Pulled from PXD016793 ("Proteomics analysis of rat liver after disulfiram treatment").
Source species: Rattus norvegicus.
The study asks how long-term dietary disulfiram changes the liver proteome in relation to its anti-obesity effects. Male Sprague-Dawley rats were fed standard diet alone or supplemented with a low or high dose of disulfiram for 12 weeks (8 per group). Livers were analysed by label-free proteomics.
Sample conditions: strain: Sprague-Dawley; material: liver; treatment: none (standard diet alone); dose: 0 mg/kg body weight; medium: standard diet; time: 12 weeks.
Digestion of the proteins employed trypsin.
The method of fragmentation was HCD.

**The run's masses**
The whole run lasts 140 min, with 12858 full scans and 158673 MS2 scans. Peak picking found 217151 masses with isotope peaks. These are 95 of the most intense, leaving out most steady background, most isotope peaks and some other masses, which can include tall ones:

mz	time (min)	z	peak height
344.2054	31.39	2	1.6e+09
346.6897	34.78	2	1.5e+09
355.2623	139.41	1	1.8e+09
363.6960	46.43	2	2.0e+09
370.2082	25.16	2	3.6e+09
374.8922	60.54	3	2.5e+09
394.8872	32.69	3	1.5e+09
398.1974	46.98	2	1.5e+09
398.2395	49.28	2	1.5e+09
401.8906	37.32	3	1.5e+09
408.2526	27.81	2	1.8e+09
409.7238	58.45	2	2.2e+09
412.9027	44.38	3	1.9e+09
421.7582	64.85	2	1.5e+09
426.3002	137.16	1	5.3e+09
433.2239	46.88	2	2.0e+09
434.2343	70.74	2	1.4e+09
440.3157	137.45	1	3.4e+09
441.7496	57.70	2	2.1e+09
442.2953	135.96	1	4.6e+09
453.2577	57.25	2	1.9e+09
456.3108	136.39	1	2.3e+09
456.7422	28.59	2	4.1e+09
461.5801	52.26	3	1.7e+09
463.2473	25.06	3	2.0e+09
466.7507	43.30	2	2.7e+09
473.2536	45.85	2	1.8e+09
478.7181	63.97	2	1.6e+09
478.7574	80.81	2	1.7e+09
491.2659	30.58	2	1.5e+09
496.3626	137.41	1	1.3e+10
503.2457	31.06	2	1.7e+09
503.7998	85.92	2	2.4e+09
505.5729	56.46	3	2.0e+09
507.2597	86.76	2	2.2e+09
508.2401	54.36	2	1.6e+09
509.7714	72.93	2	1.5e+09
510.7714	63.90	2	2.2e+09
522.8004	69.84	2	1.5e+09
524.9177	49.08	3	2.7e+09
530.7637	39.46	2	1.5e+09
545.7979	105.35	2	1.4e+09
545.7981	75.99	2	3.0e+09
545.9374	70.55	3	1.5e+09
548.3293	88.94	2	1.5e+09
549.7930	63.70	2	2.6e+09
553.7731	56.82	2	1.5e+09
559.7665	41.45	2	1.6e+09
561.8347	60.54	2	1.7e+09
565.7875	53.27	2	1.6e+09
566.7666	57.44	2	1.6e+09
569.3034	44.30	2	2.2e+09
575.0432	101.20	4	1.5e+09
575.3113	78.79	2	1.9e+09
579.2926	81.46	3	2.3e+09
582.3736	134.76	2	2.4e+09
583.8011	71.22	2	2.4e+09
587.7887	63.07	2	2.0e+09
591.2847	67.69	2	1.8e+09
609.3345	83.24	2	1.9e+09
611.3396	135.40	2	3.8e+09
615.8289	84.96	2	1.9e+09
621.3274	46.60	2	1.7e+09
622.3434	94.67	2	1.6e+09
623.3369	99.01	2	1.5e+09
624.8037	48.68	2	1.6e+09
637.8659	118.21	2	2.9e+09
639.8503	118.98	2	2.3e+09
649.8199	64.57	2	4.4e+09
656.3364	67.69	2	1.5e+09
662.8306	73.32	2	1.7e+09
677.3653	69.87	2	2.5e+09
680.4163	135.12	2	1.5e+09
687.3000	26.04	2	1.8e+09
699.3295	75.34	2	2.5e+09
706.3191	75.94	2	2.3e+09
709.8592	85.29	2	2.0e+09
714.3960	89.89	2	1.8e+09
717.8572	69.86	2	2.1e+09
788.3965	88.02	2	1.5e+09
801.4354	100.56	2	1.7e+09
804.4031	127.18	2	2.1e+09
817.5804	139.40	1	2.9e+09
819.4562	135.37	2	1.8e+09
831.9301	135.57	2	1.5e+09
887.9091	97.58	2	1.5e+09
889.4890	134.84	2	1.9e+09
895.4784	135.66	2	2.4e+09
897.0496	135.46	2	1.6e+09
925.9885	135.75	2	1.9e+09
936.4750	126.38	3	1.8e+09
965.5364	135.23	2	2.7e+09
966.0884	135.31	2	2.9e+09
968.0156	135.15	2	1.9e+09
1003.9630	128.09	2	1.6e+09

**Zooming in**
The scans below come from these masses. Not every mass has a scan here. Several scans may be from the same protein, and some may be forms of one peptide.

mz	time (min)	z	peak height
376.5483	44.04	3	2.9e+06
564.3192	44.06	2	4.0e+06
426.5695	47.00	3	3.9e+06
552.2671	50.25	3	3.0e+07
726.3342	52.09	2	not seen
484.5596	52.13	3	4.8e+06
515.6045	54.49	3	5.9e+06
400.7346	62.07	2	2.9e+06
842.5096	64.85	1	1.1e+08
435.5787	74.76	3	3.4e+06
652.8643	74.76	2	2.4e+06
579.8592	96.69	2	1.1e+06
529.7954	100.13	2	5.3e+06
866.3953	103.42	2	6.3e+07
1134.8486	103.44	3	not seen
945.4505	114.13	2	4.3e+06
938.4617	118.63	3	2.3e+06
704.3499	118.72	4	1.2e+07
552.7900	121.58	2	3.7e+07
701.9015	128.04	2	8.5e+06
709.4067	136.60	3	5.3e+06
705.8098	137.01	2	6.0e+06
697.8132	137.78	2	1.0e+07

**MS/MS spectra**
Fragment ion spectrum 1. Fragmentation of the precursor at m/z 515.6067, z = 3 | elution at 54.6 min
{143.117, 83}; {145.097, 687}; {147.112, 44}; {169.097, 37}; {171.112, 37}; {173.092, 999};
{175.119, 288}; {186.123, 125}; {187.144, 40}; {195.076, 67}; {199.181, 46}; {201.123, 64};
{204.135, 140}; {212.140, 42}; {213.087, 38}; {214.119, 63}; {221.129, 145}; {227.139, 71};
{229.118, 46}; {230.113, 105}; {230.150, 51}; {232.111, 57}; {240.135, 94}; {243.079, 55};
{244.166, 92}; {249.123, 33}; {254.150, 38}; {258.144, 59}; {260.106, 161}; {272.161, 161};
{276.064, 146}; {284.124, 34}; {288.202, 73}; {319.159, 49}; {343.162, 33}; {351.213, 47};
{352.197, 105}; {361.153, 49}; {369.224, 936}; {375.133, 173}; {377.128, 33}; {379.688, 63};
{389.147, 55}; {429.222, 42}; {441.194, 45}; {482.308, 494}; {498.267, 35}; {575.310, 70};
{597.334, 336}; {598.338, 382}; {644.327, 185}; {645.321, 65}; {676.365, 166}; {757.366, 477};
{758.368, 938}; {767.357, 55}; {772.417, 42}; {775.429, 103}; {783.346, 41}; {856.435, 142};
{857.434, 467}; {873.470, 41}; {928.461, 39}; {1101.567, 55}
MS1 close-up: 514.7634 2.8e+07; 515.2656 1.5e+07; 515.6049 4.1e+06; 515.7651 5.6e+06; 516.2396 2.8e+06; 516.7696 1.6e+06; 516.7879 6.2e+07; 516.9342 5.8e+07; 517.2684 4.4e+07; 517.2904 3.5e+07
Best match: TQNVEVTKPDIDGK via the M+1 peak
P(correct): 0.90
Alternatives: none found
Protein: CD2-associated protein (Cd2ap, F1LRS8)
Explained peaks: 147.112 = y1; 186.123 = y2-H2O; 204.135 = y2; 213.087 = b2-NH3; 230.113 = b2; 319.159 = y3; 644.327 = y6; 772.417 = y7; 856.435 = y8-NH3; 857.434 = y8-NH3 isotope; 873.470 = y8; 1101.567 = y10

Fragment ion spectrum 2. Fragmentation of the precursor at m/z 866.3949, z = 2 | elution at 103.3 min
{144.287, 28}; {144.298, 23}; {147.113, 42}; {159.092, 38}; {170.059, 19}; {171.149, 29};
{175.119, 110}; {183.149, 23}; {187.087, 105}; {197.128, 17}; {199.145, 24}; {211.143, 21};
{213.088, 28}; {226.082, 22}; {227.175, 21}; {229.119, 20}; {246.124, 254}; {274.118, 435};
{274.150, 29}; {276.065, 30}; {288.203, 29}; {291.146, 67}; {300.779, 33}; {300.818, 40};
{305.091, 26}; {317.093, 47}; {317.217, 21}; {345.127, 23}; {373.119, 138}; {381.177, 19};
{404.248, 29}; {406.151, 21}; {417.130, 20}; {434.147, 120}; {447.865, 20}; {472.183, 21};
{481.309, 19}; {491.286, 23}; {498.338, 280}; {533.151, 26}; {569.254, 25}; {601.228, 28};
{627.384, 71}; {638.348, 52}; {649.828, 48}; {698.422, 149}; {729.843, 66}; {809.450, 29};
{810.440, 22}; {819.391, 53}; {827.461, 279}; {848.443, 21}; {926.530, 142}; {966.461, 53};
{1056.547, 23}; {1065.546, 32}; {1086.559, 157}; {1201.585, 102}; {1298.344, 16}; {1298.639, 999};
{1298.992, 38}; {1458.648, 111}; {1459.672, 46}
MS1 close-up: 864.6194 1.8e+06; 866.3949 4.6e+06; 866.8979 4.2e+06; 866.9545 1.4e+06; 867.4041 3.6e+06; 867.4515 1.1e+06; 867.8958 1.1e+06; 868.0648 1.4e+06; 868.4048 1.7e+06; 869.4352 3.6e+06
Best match: SWC(cam)PDC(cam)VEAEPIIR
P(correct): 0.99
Alternatives: none found
Protein: Thioredoxin domain-containing protein 17 (Txndc17, B0K010)
Explained peaks: 159.092 = immonium W; 175.119 = y1; 183.149 = internal PI-CO; 211.143 = internal PI; 213.088 = internal PD; 227.175 = internal II; 229.119 = internal VE; 246.124 = a2; 274.118 = b2; 276.065 = internal DC(cam); 288.203 = y2; 373.119 = internal C(cam)PD; 406.151 = a3; 434.147 = b3; 472.183 = internal PDC(cam)V; 481.309 = y4-NH3; 498.338 = y4; 533.151 = internal C(cam)PDC(cam); 601.228 = internal PDC(cam)VE; 627.384 = y5; 649.828 = y11^2+; 698.422 = y6; 729.843 = y12^2+; 809.450 = y7-H2O; 810.440 = y7-NH3; 827.461 = y7; 926.530 = y8; 1086.559 = y9; 1201.585 = y10; 1298.639 = y11

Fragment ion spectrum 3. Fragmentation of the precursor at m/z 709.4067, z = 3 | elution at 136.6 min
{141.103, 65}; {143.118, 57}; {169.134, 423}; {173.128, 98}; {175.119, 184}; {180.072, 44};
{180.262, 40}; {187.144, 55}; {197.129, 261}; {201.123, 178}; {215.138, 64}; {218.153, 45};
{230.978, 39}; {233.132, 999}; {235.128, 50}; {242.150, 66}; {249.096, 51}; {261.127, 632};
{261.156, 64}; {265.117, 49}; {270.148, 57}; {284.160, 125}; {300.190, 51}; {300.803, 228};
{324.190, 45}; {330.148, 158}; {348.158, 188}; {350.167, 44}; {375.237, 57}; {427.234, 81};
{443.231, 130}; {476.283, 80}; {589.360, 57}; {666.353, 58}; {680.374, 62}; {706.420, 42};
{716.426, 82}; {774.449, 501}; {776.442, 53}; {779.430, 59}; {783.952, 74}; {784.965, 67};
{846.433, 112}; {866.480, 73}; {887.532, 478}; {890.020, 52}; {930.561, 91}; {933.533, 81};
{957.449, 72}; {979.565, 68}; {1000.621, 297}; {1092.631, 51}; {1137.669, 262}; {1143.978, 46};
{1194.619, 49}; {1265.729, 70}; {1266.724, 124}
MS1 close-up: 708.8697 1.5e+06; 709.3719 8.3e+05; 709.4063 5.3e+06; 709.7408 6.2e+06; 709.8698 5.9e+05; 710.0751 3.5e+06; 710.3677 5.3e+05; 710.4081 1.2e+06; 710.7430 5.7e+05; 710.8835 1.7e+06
Best match: M(ox)LSLVSTLQHLIGQLTSLR
P(correct): 0.99
Alternatives: none found
Protein: a variant or close relative of CDK5 regulatory subunit-associated protein 3 (Cdk5rap3, Q9JLH7)
Explained peaks: 173.128 = internal LS-CO; 175.119 = y1; 187.144 = internal TL-CO; 197.129 = b2-CH4SO; 201.123 = internal LS; 215.138 = internal TL; 233.132 = a2; 242.150 = internal LQ; 261.127 = b2; 284.160 = b3-CH4SO; 300.190 = internal SLV; 330.148 = b3-H2O; 348.158 = b3; 375.237 = y3; 443.231 = b4-H2O; 476.283 = y4; 589.360 = y5; 774.449 = y7; 783.952 = y14^2+; 887.532 = y8; 890.020 = y16^2+; 933.533 = y17^2+; 1000.621 = y9; 1137.669 = y10; 1265.729 = y11

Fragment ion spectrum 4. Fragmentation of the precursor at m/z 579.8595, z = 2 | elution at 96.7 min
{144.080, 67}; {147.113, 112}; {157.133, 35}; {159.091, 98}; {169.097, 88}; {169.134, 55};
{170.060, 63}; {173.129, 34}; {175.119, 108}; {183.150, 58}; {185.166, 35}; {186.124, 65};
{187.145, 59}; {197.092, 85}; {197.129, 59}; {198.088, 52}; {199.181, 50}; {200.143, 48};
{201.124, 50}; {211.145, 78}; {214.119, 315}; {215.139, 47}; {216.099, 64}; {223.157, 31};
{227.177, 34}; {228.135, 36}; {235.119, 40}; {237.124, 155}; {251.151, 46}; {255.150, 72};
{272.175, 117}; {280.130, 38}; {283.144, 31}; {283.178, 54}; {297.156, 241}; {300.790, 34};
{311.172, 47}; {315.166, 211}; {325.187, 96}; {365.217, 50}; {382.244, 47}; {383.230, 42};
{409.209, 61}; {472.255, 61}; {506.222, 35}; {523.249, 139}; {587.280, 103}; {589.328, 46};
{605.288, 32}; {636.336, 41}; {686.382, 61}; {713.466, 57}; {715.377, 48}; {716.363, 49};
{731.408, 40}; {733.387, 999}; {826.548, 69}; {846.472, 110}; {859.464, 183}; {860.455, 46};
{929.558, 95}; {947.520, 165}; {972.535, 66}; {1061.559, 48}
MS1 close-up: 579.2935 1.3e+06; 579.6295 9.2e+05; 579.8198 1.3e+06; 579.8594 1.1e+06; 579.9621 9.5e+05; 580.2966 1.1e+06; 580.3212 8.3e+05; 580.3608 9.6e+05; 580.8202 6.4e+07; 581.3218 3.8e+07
Best match: TKDQLLSLLK
P(correct): 0.20
Alternatives: VMTIGLGVVLR via the M+1 peak (prob. 0.20)
More than one peptide fits the precursor and some of the fragments.
Protein: DEP domain-containing protein 7 (Depdc7, Q4QR86), if the peptide is right
Explained peaks for the first candidate: 147.113 = y1; 929.558 = y8

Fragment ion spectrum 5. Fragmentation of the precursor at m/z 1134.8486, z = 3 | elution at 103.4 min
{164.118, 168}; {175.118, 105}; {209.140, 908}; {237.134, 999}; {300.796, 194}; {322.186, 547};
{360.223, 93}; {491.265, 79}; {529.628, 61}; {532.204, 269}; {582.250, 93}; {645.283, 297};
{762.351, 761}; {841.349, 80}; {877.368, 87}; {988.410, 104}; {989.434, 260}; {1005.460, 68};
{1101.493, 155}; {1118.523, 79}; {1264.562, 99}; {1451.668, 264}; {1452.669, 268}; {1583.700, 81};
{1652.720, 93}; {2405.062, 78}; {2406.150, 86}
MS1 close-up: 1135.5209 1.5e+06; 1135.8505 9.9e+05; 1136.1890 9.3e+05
Best match: HVTEDC(cam)VFIYC(cam)QVGDKPYWKDPNNDFR
P(correct): 0.90
Alternatives: none found
Protein: Thioredoxin domain-containing protein 17 (Txndc17, B0K010)
Explained peaks: 175.118 = y1; 209.140 = a2; 237.134 = b2; 322.186 = y2; 582.250 = b5; 762.351 = y6; 841.349 = b7; 988.410 = b8; 1101.493 = b9; 1264.562 = b10; 1451.668 = y11; 1452.669 = y11 isotope; 1583.700 = y25^2+

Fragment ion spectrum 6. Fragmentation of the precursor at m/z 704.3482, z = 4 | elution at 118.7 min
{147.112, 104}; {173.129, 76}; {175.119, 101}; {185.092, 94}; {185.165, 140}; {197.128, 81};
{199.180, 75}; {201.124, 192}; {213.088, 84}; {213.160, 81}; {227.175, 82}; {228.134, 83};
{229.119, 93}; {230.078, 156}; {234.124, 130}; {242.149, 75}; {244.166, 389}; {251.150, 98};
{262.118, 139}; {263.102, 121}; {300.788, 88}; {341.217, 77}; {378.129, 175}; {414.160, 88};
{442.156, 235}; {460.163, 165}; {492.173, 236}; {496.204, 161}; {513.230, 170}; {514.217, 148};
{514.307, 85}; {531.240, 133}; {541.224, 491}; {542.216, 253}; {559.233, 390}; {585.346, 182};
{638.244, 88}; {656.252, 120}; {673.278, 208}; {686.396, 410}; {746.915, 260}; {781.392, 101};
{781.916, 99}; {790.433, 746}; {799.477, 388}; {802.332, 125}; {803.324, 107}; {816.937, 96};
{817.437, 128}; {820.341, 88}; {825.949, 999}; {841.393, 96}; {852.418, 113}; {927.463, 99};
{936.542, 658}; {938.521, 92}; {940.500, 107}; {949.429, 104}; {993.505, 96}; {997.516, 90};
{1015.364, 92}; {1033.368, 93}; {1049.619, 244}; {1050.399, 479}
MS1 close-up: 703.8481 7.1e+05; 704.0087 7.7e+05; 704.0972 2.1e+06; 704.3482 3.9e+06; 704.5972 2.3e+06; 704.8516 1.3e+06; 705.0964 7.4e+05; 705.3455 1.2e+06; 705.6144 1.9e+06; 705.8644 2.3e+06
Best match: ETDNVNFDDIASSENLLHLTANRPK via the M+1 peak
P(correct): 0.98
Alternatives: none found
Protein: CD2-associated protein (Cd2ap, F1LRS8)
Explained peaks: 147.112 = y1; 199.180 = internal LL-CO; 201.124 = internal DI-CO; 213.088 = b2-H2O; 227.175 = internal LL; 228.134 = internal NL; 229.119 = internal DI; 230.078 = internal DN; 234.124 = internal NF-CO; 244.166 = y2; 251.150 = internal LH; 262.118 = internal NF; 263.102 = internal FD; 341.217 = internal NLL; 378.129 = internal FDD; 442.156 = b4-H2O; 460.163 = b4; 492.173 = internal NFDD; 514.307 = y4; 531.240 = a5; 541.224 = b5-H2O; 542.216 = b5-NH3; 559.233 = b5; 585.346 = y5; 656.252 = b6-NH3; 673.278 = b6; 686.396 = y6; 746.915 = y13^2+; 781.916 = y14-NH3^2+; 790.433 = y14^2+; 799.477 = y7; 802.332 = b7-H2O; 803.324 = b7-NH3; 816.937 = y15-H2O^2+; 817.437 = y15-NH3^2+; 820.341 = b7; 825.949 = y15^2+; 936.542 = y8; 997.516 = y18^2+; 1033.368 = b9-NH3; 1049.619 = y9; 1050.399 = b9

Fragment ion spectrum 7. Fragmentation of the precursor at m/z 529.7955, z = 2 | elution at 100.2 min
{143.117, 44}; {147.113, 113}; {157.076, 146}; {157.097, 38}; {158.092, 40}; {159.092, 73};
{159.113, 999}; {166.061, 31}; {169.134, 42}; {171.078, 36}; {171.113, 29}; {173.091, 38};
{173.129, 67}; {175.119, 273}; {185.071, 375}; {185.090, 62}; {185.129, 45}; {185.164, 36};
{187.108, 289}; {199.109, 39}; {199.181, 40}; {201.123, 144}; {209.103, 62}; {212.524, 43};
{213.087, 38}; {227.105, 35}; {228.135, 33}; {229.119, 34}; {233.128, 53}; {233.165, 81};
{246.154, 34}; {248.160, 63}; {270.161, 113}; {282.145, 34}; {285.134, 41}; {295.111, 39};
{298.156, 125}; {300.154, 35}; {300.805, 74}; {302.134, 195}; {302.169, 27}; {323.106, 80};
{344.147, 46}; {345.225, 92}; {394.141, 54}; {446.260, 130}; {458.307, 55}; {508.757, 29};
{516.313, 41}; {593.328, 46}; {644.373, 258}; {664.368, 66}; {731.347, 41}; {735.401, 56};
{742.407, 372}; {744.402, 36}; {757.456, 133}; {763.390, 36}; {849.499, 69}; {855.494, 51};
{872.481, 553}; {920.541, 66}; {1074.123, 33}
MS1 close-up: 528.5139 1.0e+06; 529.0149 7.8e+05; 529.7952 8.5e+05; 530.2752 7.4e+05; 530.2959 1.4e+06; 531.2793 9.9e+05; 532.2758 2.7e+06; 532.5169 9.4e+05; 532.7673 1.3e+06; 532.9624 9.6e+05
Best match: SVDLDALVAR
P(correct): 0.99
Alternatives: none found
Protein: CD2-associated protein (Cd2ap, F1LRS8)
Explained peaks: 143.117 = internal VA-CO; 158.092 = y1-NH3; 159.113 = a2; 171.113 = internal VA; 175.119 = y1; 185.129 = internal AL; 187.108 = b2; 201.123 = internal DL-CO; 229.119 = internal DL; 246.154 = y2; 300.154 = internal LDA; 302.134 = b3; 344.147 = internal DLD; 345.225 = y3; 458.307 = y4; 644.373 = y6; 757.456 = y7; 872.481 = y8

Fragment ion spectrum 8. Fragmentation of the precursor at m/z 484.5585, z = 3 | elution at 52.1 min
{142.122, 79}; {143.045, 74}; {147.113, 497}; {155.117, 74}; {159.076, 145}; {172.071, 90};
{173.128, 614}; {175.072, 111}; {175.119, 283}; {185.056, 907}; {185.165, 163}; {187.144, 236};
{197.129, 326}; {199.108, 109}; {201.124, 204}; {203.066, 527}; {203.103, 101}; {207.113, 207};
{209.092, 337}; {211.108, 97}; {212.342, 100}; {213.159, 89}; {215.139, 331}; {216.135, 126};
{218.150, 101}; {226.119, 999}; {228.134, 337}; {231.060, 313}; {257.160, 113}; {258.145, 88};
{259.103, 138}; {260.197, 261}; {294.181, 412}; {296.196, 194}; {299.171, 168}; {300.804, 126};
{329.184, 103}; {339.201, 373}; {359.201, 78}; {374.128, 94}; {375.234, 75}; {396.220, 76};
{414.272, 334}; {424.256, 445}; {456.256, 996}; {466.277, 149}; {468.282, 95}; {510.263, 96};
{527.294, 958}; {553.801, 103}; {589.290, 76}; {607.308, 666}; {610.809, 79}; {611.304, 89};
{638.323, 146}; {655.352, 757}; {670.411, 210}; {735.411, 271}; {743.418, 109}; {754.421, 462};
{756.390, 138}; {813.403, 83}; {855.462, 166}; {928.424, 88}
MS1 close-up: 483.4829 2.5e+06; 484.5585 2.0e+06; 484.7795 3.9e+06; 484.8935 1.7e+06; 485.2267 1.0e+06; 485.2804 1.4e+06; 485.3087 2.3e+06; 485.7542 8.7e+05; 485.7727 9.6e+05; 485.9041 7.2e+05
Best match: DDDSGNIKPSEFK
P(correct): 0.99
Alternatives: none found
Protein: CD2-associated protein (Cd2ap, F1LRS8)
Explained peaks: 147.113 = y1; 203.066 = a2; 231.060 = b2; 294.181 = y2; 359.201 = y6-H2O^2+; 510.263 = y4; 553.801 = y10^2+; 589.290 = y5-H2O; 607.308 = y5; 611.304 = y11^2+; 735.411 = y6

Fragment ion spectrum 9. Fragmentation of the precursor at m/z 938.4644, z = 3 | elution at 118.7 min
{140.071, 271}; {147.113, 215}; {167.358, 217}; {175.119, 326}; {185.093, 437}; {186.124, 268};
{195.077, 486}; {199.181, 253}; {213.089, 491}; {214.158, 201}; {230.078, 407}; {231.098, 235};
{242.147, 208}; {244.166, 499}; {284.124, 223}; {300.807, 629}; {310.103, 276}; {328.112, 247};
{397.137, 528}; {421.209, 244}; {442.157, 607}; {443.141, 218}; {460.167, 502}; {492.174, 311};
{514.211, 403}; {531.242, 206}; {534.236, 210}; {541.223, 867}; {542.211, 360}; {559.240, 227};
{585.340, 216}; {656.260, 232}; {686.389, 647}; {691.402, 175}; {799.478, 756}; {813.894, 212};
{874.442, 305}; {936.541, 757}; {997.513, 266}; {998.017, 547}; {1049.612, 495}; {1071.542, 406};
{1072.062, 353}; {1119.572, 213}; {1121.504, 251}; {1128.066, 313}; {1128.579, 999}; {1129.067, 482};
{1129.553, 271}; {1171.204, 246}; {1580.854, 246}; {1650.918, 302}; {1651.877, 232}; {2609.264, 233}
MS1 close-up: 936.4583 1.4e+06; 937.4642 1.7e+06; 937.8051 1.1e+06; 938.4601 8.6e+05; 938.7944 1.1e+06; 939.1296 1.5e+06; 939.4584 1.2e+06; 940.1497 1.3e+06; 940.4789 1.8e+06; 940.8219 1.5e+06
Best match: ETDNVNFDDIASSENLLHLTANRPK
P(correct): 0.99
Alternatives: none found
Protein: CD2-associated protein (Cd2ap, F1LRS8)
Explained peaks: 147.113 = y1; 213.089 = b2-H2O; 230.078 = internal DN; 231.098 = b2; 244.166 = y2; 328.112 = b3-H2O; 442.157 = b4-H2O; 443.141 = b4-NH3; 460.167 = b4; 492.174 = internal NFDD; 531.242 = a5; 541.223 = b5-H2O; 542.211 = b5-NH3; 559.240 = b5; 585.340 = y5; 656.260 = b6-NH3; 686.389 = y6; 799.478 = y7; 936.541 = y8; 997.513 = y18^2+; 998.017 = y18^2+ isotope; 1049.612 = y9; 1119.572 = y20-NH3^2+; 1128.066 = y20^2+; 1650.918 = y15

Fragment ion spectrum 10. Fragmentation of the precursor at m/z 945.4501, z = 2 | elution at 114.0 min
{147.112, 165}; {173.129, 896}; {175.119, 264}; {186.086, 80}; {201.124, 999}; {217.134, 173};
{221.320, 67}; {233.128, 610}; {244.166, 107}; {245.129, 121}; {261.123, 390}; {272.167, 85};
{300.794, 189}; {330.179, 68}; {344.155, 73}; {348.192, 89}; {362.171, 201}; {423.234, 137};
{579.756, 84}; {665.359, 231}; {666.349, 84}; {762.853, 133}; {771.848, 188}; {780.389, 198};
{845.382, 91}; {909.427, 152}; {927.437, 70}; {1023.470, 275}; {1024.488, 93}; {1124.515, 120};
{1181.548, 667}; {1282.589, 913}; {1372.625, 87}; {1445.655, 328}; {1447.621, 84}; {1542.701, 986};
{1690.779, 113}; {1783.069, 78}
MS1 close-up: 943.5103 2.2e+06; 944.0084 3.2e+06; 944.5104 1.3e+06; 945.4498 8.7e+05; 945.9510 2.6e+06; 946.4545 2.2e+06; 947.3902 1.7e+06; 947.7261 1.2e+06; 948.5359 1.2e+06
Best match: TVFPYTGTNEDELTFR
P(correct): 0.99
Alternatives: none found
Protein: CD2-associated protein (Cd2ap, F1LRS8)
Explained peaks: 173.129 = a2; 175.119 = y1; 201.124 = b2; 217.134 = internal FP-CO; 233.128 = internal PY-CO; 245.129 = internal FP; 261.123 = internal PY; 330.179 = b3-H2O; 348.192 = b3; 362.171 = internal PYT; 423.234 = y3; 665.359 = y5; 762.853 = y13-H2O^2+; 771.848 = y13^2+; 780.389 = y6; 845.382 = y14^2+; 909.427 = y7; 1023.470 = y8; 1124.515 = y9; 1181.548 = y10; 1282.589 = y11; 1445.655 = y12; 1542.701 = y13

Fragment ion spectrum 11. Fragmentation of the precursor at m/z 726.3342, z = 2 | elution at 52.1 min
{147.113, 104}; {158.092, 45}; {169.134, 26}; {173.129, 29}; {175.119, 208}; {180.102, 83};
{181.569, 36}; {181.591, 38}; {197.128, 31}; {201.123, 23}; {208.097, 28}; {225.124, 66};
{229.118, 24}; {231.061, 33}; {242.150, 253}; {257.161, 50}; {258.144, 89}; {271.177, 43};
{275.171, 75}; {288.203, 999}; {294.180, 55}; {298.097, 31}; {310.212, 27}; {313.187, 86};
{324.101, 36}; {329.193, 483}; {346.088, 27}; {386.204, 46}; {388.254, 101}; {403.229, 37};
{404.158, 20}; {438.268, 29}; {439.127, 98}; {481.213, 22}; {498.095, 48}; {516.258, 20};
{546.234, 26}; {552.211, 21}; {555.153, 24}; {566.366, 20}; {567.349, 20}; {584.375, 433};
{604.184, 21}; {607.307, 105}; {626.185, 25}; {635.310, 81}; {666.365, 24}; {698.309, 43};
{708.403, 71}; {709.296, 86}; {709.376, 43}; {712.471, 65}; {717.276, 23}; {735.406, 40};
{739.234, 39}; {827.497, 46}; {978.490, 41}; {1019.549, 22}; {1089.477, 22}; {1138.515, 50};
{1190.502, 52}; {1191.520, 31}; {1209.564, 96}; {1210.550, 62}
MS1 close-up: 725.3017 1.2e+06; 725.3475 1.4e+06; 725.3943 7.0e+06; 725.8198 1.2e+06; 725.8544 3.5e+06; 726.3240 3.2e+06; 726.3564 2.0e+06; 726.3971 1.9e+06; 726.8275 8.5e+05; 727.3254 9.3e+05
Same neutral mass as scan 8, in a different charge state and at about the same time. The peaks in common include scan 8's b2, y1, y2, y5 and y6.
Best match: DDDSGNIKPSEFK
P(correct): 0.90
Alternatives: none found
Protein: CD2-associated protein (Cd2ap, F1LRS8)
Explained peaks: 147.113 = y1; 231.061 = b2; 294.180 = y2; 346.088 = b3; 604.184 = b6; 607.307 = y5; 717.276 = b7; 735.406 = y6; 1019.549 = y9

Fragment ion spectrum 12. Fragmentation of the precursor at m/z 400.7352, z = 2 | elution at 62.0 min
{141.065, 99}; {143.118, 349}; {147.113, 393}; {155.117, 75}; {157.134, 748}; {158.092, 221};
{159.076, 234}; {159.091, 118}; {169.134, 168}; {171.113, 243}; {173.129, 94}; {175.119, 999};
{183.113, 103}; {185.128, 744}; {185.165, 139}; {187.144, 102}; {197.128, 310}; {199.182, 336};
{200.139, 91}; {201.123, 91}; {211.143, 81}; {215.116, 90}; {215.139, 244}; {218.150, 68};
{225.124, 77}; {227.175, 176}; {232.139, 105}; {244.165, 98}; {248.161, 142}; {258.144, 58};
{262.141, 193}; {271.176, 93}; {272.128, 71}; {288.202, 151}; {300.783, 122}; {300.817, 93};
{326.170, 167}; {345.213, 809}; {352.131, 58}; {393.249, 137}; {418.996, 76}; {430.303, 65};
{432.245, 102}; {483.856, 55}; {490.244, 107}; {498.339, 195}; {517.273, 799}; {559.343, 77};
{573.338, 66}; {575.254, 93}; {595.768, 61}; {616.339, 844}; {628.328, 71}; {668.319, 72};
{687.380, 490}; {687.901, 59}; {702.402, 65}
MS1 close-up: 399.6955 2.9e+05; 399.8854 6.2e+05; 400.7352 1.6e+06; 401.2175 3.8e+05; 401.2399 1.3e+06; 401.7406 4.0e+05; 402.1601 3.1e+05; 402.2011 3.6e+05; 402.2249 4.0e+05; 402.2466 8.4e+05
Best match: unidentified

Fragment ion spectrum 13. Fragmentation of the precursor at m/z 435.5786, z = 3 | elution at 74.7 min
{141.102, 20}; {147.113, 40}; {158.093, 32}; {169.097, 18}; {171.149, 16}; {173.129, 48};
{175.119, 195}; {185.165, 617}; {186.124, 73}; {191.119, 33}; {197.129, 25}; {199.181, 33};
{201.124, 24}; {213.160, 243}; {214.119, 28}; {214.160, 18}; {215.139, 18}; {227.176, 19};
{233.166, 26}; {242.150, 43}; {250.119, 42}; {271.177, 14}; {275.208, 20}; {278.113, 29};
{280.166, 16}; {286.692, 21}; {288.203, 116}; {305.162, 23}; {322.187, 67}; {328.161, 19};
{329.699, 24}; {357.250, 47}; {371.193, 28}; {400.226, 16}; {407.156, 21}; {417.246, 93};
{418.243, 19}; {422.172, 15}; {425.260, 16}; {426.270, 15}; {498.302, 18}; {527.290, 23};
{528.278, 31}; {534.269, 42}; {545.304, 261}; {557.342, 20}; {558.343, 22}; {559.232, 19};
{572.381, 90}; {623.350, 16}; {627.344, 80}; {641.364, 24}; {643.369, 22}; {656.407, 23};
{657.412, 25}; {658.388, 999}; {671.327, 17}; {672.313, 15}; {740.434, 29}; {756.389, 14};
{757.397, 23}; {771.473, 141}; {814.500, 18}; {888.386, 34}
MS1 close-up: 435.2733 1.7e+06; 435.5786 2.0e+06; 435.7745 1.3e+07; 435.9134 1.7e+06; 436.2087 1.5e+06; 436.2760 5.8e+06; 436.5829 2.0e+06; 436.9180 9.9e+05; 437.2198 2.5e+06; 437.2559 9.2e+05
Best match: NVNYEIPSLKK
P(correct): 0.90
Alternatives: none found
Protein: CDK5 regulatory subunit-associated protein 3 (Cdk5rap3, Q9JLH7)
Explained peaks: 147.113 = y1; 186.124 = a2; 214.119 = b2; 275.208 = y2; 286.692 = y5^2+; 328.161 = b3; 572.381 = y5; 814.500 = y7

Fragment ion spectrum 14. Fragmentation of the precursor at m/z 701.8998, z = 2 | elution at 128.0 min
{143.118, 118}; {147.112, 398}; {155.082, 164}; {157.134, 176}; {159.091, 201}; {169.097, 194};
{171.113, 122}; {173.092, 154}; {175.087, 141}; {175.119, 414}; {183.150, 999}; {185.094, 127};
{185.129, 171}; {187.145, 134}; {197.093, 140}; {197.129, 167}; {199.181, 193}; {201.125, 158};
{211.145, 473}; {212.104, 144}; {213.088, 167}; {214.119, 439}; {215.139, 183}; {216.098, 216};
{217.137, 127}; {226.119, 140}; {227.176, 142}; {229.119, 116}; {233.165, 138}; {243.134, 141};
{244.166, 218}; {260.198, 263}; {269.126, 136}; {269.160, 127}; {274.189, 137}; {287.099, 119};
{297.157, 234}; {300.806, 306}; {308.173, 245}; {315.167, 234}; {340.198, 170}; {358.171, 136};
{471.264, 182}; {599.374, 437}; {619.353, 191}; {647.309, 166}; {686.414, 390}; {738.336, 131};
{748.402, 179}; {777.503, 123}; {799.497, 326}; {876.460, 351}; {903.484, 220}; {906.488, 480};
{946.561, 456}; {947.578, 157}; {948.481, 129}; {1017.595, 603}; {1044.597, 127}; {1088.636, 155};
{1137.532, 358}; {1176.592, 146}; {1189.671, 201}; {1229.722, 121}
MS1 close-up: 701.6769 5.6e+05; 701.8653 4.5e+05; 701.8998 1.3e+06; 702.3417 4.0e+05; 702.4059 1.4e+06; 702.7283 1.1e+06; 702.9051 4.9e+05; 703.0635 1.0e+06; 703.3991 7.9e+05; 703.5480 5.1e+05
Best match: VNTAAFLSPLELK
P(correct): 0.99
Alternatives: none found
Protein: CD2-associated protein (Cd2ap, F1LRS8)
Explained peaks: 147.112 = y1; 197.093 = b2-NH3; 214.119 = b2; 260.198 = y2; 297.157 = b3-H2O; 315.167 = b3; 358.171 = internal NTAA; 599.374 = y5; 686.414 = y6; 799.497 = y7; 946.561 = y8; 1017.595 = y9; 1088.636 = y10; 1189.671 = y11

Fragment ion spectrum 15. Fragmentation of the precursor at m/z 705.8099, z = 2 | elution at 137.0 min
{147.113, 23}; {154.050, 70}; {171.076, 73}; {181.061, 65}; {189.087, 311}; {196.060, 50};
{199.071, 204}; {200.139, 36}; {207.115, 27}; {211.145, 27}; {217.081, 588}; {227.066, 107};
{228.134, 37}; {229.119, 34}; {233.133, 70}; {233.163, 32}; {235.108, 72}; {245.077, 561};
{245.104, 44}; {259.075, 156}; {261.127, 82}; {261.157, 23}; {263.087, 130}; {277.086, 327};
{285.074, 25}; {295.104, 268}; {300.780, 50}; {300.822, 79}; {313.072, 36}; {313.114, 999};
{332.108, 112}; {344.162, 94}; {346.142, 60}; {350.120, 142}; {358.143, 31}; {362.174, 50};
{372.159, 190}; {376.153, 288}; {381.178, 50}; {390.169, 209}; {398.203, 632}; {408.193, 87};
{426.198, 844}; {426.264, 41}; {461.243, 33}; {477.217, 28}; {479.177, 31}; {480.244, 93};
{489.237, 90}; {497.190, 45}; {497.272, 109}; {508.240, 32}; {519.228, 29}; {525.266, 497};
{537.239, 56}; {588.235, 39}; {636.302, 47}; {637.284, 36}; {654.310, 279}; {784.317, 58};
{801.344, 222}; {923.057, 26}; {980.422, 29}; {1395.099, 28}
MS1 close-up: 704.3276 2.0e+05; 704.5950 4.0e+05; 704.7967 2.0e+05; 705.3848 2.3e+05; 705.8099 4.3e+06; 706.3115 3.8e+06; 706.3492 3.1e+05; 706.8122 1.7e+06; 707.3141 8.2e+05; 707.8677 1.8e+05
Best match: (pyro)-QSNLVEM(ox)IFSED
P(correct): 0.99
Alternatives: none found
Protein: Thioredoxin domain-containing protein 17 (Txndc17, B0K010)
Explained peaks: 171.076 = a2; 181.061 = b2-H2O; 189.087 = internal SE-CO; 199.071 = b2; 200.139 = internal NL-CO; 217.081 = internal SE; 228.134 = internal NL; 229.119 = internal VE; 233.133 = internal M(ox)I-CO; 235.108 = internal FS; 245.077 = y2-H2O; 259.075 = internal EM(ox)-H2O; 261.127 = internal M(ox)I; 263.087 = y2; 277.086 = internal EM(ox); 295.104 = b3-H2O; 313.114 = b3; 332.108 = y3-H2O; 350.120 = y3; 358.143 = internal VEM(ox)-H2O; 372.159 = internal EM(ox)I-H2O; 376.153 = internal VEM(ox); 390.169 = internal EM(ox)I; 398.203 = a4; 408.193 = internal M(ox)IF; 426.198 = b4; 479.177 = y4-H2O; 489.237 = internal LVEM(ox); 497.190 = y4; 497.272 = a5; 508.240 = b5-NH3; 525.266 = b5; 537.239 = internal EM(ox)IF; 636.302 = b6-H2O; 637.284 = b6-NH3; 654.310 = b6; 784.317 = b7-NH3; 801.344 = b7

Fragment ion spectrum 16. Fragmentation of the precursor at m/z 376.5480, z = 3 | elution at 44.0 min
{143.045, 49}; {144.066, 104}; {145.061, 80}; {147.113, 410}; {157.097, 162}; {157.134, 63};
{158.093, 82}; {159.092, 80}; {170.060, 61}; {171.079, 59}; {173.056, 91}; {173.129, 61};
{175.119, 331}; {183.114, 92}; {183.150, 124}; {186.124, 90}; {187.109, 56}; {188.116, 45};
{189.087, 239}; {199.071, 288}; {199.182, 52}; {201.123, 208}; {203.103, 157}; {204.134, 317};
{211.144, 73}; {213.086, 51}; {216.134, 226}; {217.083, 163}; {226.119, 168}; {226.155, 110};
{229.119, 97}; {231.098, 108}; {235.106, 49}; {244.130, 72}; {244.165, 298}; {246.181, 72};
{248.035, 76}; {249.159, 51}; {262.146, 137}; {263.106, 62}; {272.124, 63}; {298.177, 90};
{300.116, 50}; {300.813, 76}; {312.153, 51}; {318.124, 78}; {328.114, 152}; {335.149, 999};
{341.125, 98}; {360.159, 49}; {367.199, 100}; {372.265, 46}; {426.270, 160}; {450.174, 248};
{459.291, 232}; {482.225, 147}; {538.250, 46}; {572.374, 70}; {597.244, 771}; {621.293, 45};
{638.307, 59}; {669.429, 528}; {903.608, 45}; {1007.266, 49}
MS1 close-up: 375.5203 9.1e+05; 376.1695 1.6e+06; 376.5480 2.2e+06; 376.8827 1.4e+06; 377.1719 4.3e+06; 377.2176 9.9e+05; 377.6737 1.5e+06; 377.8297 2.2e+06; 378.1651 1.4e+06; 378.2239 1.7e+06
Best match: IDTEPLSKPK
P(correct): 0.99
Alternatives: none found
Protein: CD2-associated protein (Cd2ap, F1LRS8)
Explained peaks: 147.113 = y1; 201.123 = a2; 226.155 = y2-H2O; 229.119 = b2; 244.165 = y2; 298.177 = internal PLS; 312.153 = b3-H2O; 372.265 = y3; 426.270 = internal PLSK; 459.291 = y4; 538.250 = b5-H2O; 572.374 = y5; 669.429 = y6

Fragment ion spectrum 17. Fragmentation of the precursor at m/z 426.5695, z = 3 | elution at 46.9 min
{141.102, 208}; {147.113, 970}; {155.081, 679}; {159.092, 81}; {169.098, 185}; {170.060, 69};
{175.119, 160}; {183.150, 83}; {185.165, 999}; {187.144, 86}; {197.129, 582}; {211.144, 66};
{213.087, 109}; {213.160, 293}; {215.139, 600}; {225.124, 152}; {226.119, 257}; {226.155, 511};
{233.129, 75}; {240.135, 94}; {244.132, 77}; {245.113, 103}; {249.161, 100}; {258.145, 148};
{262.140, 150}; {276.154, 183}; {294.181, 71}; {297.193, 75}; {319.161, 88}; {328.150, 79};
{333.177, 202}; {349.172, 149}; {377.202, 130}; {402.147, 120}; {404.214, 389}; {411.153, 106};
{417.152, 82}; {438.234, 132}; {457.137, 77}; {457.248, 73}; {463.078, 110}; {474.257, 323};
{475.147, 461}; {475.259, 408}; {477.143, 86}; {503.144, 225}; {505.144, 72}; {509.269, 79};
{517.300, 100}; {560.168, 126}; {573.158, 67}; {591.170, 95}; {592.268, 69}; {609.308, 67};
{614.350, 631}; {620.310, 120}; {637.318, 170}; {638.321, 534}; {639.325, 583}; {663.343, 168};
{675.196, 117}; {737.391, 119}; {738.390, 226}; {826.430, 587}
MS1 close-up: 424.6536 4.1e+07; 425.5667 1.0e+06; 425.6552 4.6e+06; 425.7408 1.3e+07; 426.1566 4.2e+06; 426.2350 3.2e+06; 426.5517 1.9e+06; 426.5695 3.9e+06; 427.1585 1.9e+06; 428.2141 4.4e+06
Best match: GPAPKPDPLAGEK via the M+1 peak
P(correct): 0.99
Alternatives: none found
Protein: CD2-associated protein (Cd2ap, F1LRS8)
Explained peaks: 147.113 = y1; 155.081 = b2; 226.119 = b3; 258.145 = y2-H2O; 276.154 = y2; 297.193 = internal APK; 333.177 = y3; 404.214 = y4; 438.234 = internal PKPD; 517.300 = y5; 614.350 = y6; 663.343 = b7; 826.430 = y8

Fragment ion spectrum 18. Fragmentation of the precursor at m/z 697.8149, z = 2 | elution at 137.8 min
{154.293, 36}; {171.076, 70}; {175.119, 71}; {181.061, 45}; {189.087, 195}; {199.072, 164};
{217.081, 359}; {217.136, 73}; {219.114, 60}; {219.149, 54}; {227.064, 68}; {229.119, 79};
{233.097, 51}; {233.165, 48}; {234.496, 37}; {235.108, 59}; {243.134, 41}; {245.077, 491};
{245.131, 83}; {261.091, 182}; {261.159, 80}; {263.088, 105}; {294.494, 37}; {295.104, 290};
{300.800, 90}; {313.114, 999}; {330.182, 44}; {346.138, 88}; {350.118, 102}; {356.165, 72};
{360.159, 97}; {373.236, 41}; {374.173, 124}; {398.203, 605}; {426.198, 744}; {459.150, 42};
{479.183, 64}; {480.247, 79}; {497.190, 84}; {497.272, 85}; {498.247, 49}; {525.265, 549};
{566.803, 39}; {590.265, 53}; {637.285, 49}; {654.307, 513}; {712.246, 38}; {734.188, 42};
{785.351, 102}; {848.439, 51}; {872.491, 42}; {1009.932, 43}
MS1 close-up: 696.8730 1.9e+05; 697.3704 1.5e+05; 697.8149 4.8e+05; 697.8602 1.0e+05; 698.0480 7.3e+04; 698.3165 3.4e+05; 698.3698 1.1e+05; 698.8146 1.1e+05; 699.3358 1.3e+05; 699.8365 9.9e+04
Relative to scan 15, this peptide measures about 15.99 Da lighter. Shared peaks include that scan's b2, b3, b4, b5, b6, y2, y3 and y4. Moved by the same mass: that scan's b7 to 785.351.
Best match: (pyro)-QSNLVEMIFSED
P(correct): 0.90
Alternatives: none found
Protein: Thioredoxin domain-containing protein 17 (Txndc17, B0K010)
Explained peaks: 171.076 = a2; 181.061 = b2-H2O; 189.087 = internal SE-CO; 199.072 = b2; 217.081 = internal SE; 217.136 = internal MI-CO; 229.119 = internal VE; 233.097 = internal EM-CO; 233.165 = internal IF-CO; 235.108 = internal FS; 245.077 = y2-H2O; 245.131 = internal MI; 261.091 = internal EM; 261.159 = internal IF; 263.088 = y2; 295.104 = b3-H2O; 313.114 = b3; 350.118 = y3; 356.165 = internal EMI-H2O; 360.159 = internal VEM; 374.173 = internal EMI; 398.203 = a4; 426.198 = b4; 479.183 = y4-H2O; 497.190 = y4; 497.272 = a5; 525.265 = b5; 637.285 = b6-NH3; 654.307 = b6; 785.351 = b7

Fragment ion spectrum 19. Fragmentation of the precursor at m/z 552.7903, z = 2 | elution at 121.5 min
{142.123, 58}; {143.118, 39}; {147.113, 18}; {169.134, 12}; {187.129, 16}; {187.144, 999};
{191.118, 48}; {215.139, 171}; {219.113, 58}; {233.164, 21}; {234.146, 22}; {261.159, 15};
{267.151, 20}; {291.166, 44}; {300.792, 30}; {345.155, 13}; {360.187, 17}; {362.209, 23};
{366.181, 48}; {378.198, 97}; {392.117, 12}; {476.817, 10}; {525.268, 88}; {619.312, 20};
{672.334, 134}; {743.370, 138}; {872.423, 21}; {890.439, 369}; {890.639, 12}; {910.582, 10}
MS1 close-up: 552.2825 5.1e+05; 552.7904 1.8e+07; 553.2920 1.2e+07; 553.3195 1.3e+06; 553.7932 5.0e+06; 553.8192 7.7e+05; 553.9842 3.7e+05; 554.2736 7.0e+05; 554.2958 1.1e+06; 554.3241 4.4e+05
Best match: TIFAFFSGSK
P(correct): 0.99
Alternatives: none found
Protein: Thioredoxin domain-containing protein 17 (Txndc17, B0K010)
Explained peaks: 147.113 = y1; 187.144 = a2; 191.118 = internal FA-CO; 215.139 = b2; 219.113 = internal FA; 233.164 = internal IF-CO; 234.146 = y2; 261.159 = internal IF; 291.166 = y3; 360.187 = y4-H2O; 362.209 = b3; 366.181 = internal FAF; 378.198 = y4; 525.268 = y5; 672.334 = y6; 743.370 = y7; 872.423 = y8-H2O; 890.439 = y8

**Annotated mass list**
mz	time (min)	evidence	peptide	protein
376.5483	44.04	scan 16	IDTEPLSKPK	Cd2ap
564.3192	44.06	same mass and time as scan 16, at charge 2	IDTEPLSKPK	Cd2ap
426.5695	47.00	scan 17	GPAPKPDPLAGEK via the M+1 peak	Cd2ap
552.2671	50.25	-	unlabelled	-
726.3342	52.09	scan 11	DDDSGNIKPSEFK	Cd2ap
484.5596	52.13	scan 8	DDDSGNIKPSEFK	Cd2ap
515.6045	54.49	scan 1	TQNVEVTKPDIDGK via the M+1 peak	Cd2ap
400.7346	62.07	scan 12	unlabelled	-
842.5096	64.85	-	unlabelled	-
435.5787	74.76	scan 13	NVNYEIPSLKK	Cdk5rap3
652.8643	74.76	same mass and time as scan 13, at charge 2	NVNYEIPSLKK	Cdk5rap3
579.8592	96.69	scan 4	TKDQLLSLLK (only a guess)	Depdc7, if the peptide is right
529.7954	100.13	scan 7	SVDLDALVAR	Cd2ap
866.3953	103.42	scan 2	SWC(cam)PDC(cam)VEAEPIIR	Txndc17
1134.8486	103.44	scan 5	HVTEDC(cam)VFIYC(cam)QVGDKPYWKDPNNDFR	Txndc17
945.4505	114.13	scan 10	TVFPYTGTNEDELTFR	Cd2ap
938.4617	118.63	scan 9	ETDNVNFDDIASSENLLHLTANRPK	Cd2ap
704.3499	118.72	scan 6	ETDNVNFDDIASSENLLHLTANRPK via the M+1 peak	Cd2ap
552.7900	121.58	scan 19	TIFAFFSGSK	Txndc17
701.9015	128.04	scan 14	VNTAAFLSPLELK	Cd2ap
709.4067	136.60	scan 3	M(ox)LSLVSTLQHLIGQLTSLR	a variant or close relative of Cdk5rap3
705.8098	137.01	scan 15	(pyro)-QSNLVEM(ox)IFSED	Txndc17
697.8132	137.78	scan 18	(pyro)-QSNLVEMIFSED	Txndc17

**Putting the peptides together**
- Scans 1, 6, 7, 8, 9, 10, 11, 14, 16 and 17: 8 peptides of CD2-associated protein (Cd2ap, F1LRS8). These scans cover residues 254-267, 276-291, 347-359, 437-446, 458-467, 471-495, 524-536 and 556-568 of its 637 residues.
- Scans 2, 5, 15, 18 and 19: 4 peptides of Thioredoxin domain-containing protein 17 (Txndc17, B0K010). These scans cover residues 26-35, 41-54, 59-85 and 112-123 of its 123 residues.
- Scans 3 and 13: 2 peptides of CDK5 regulatory subunit-associated protein 3 (Cdk5rap3, Q9JLH7) or of its close relatives.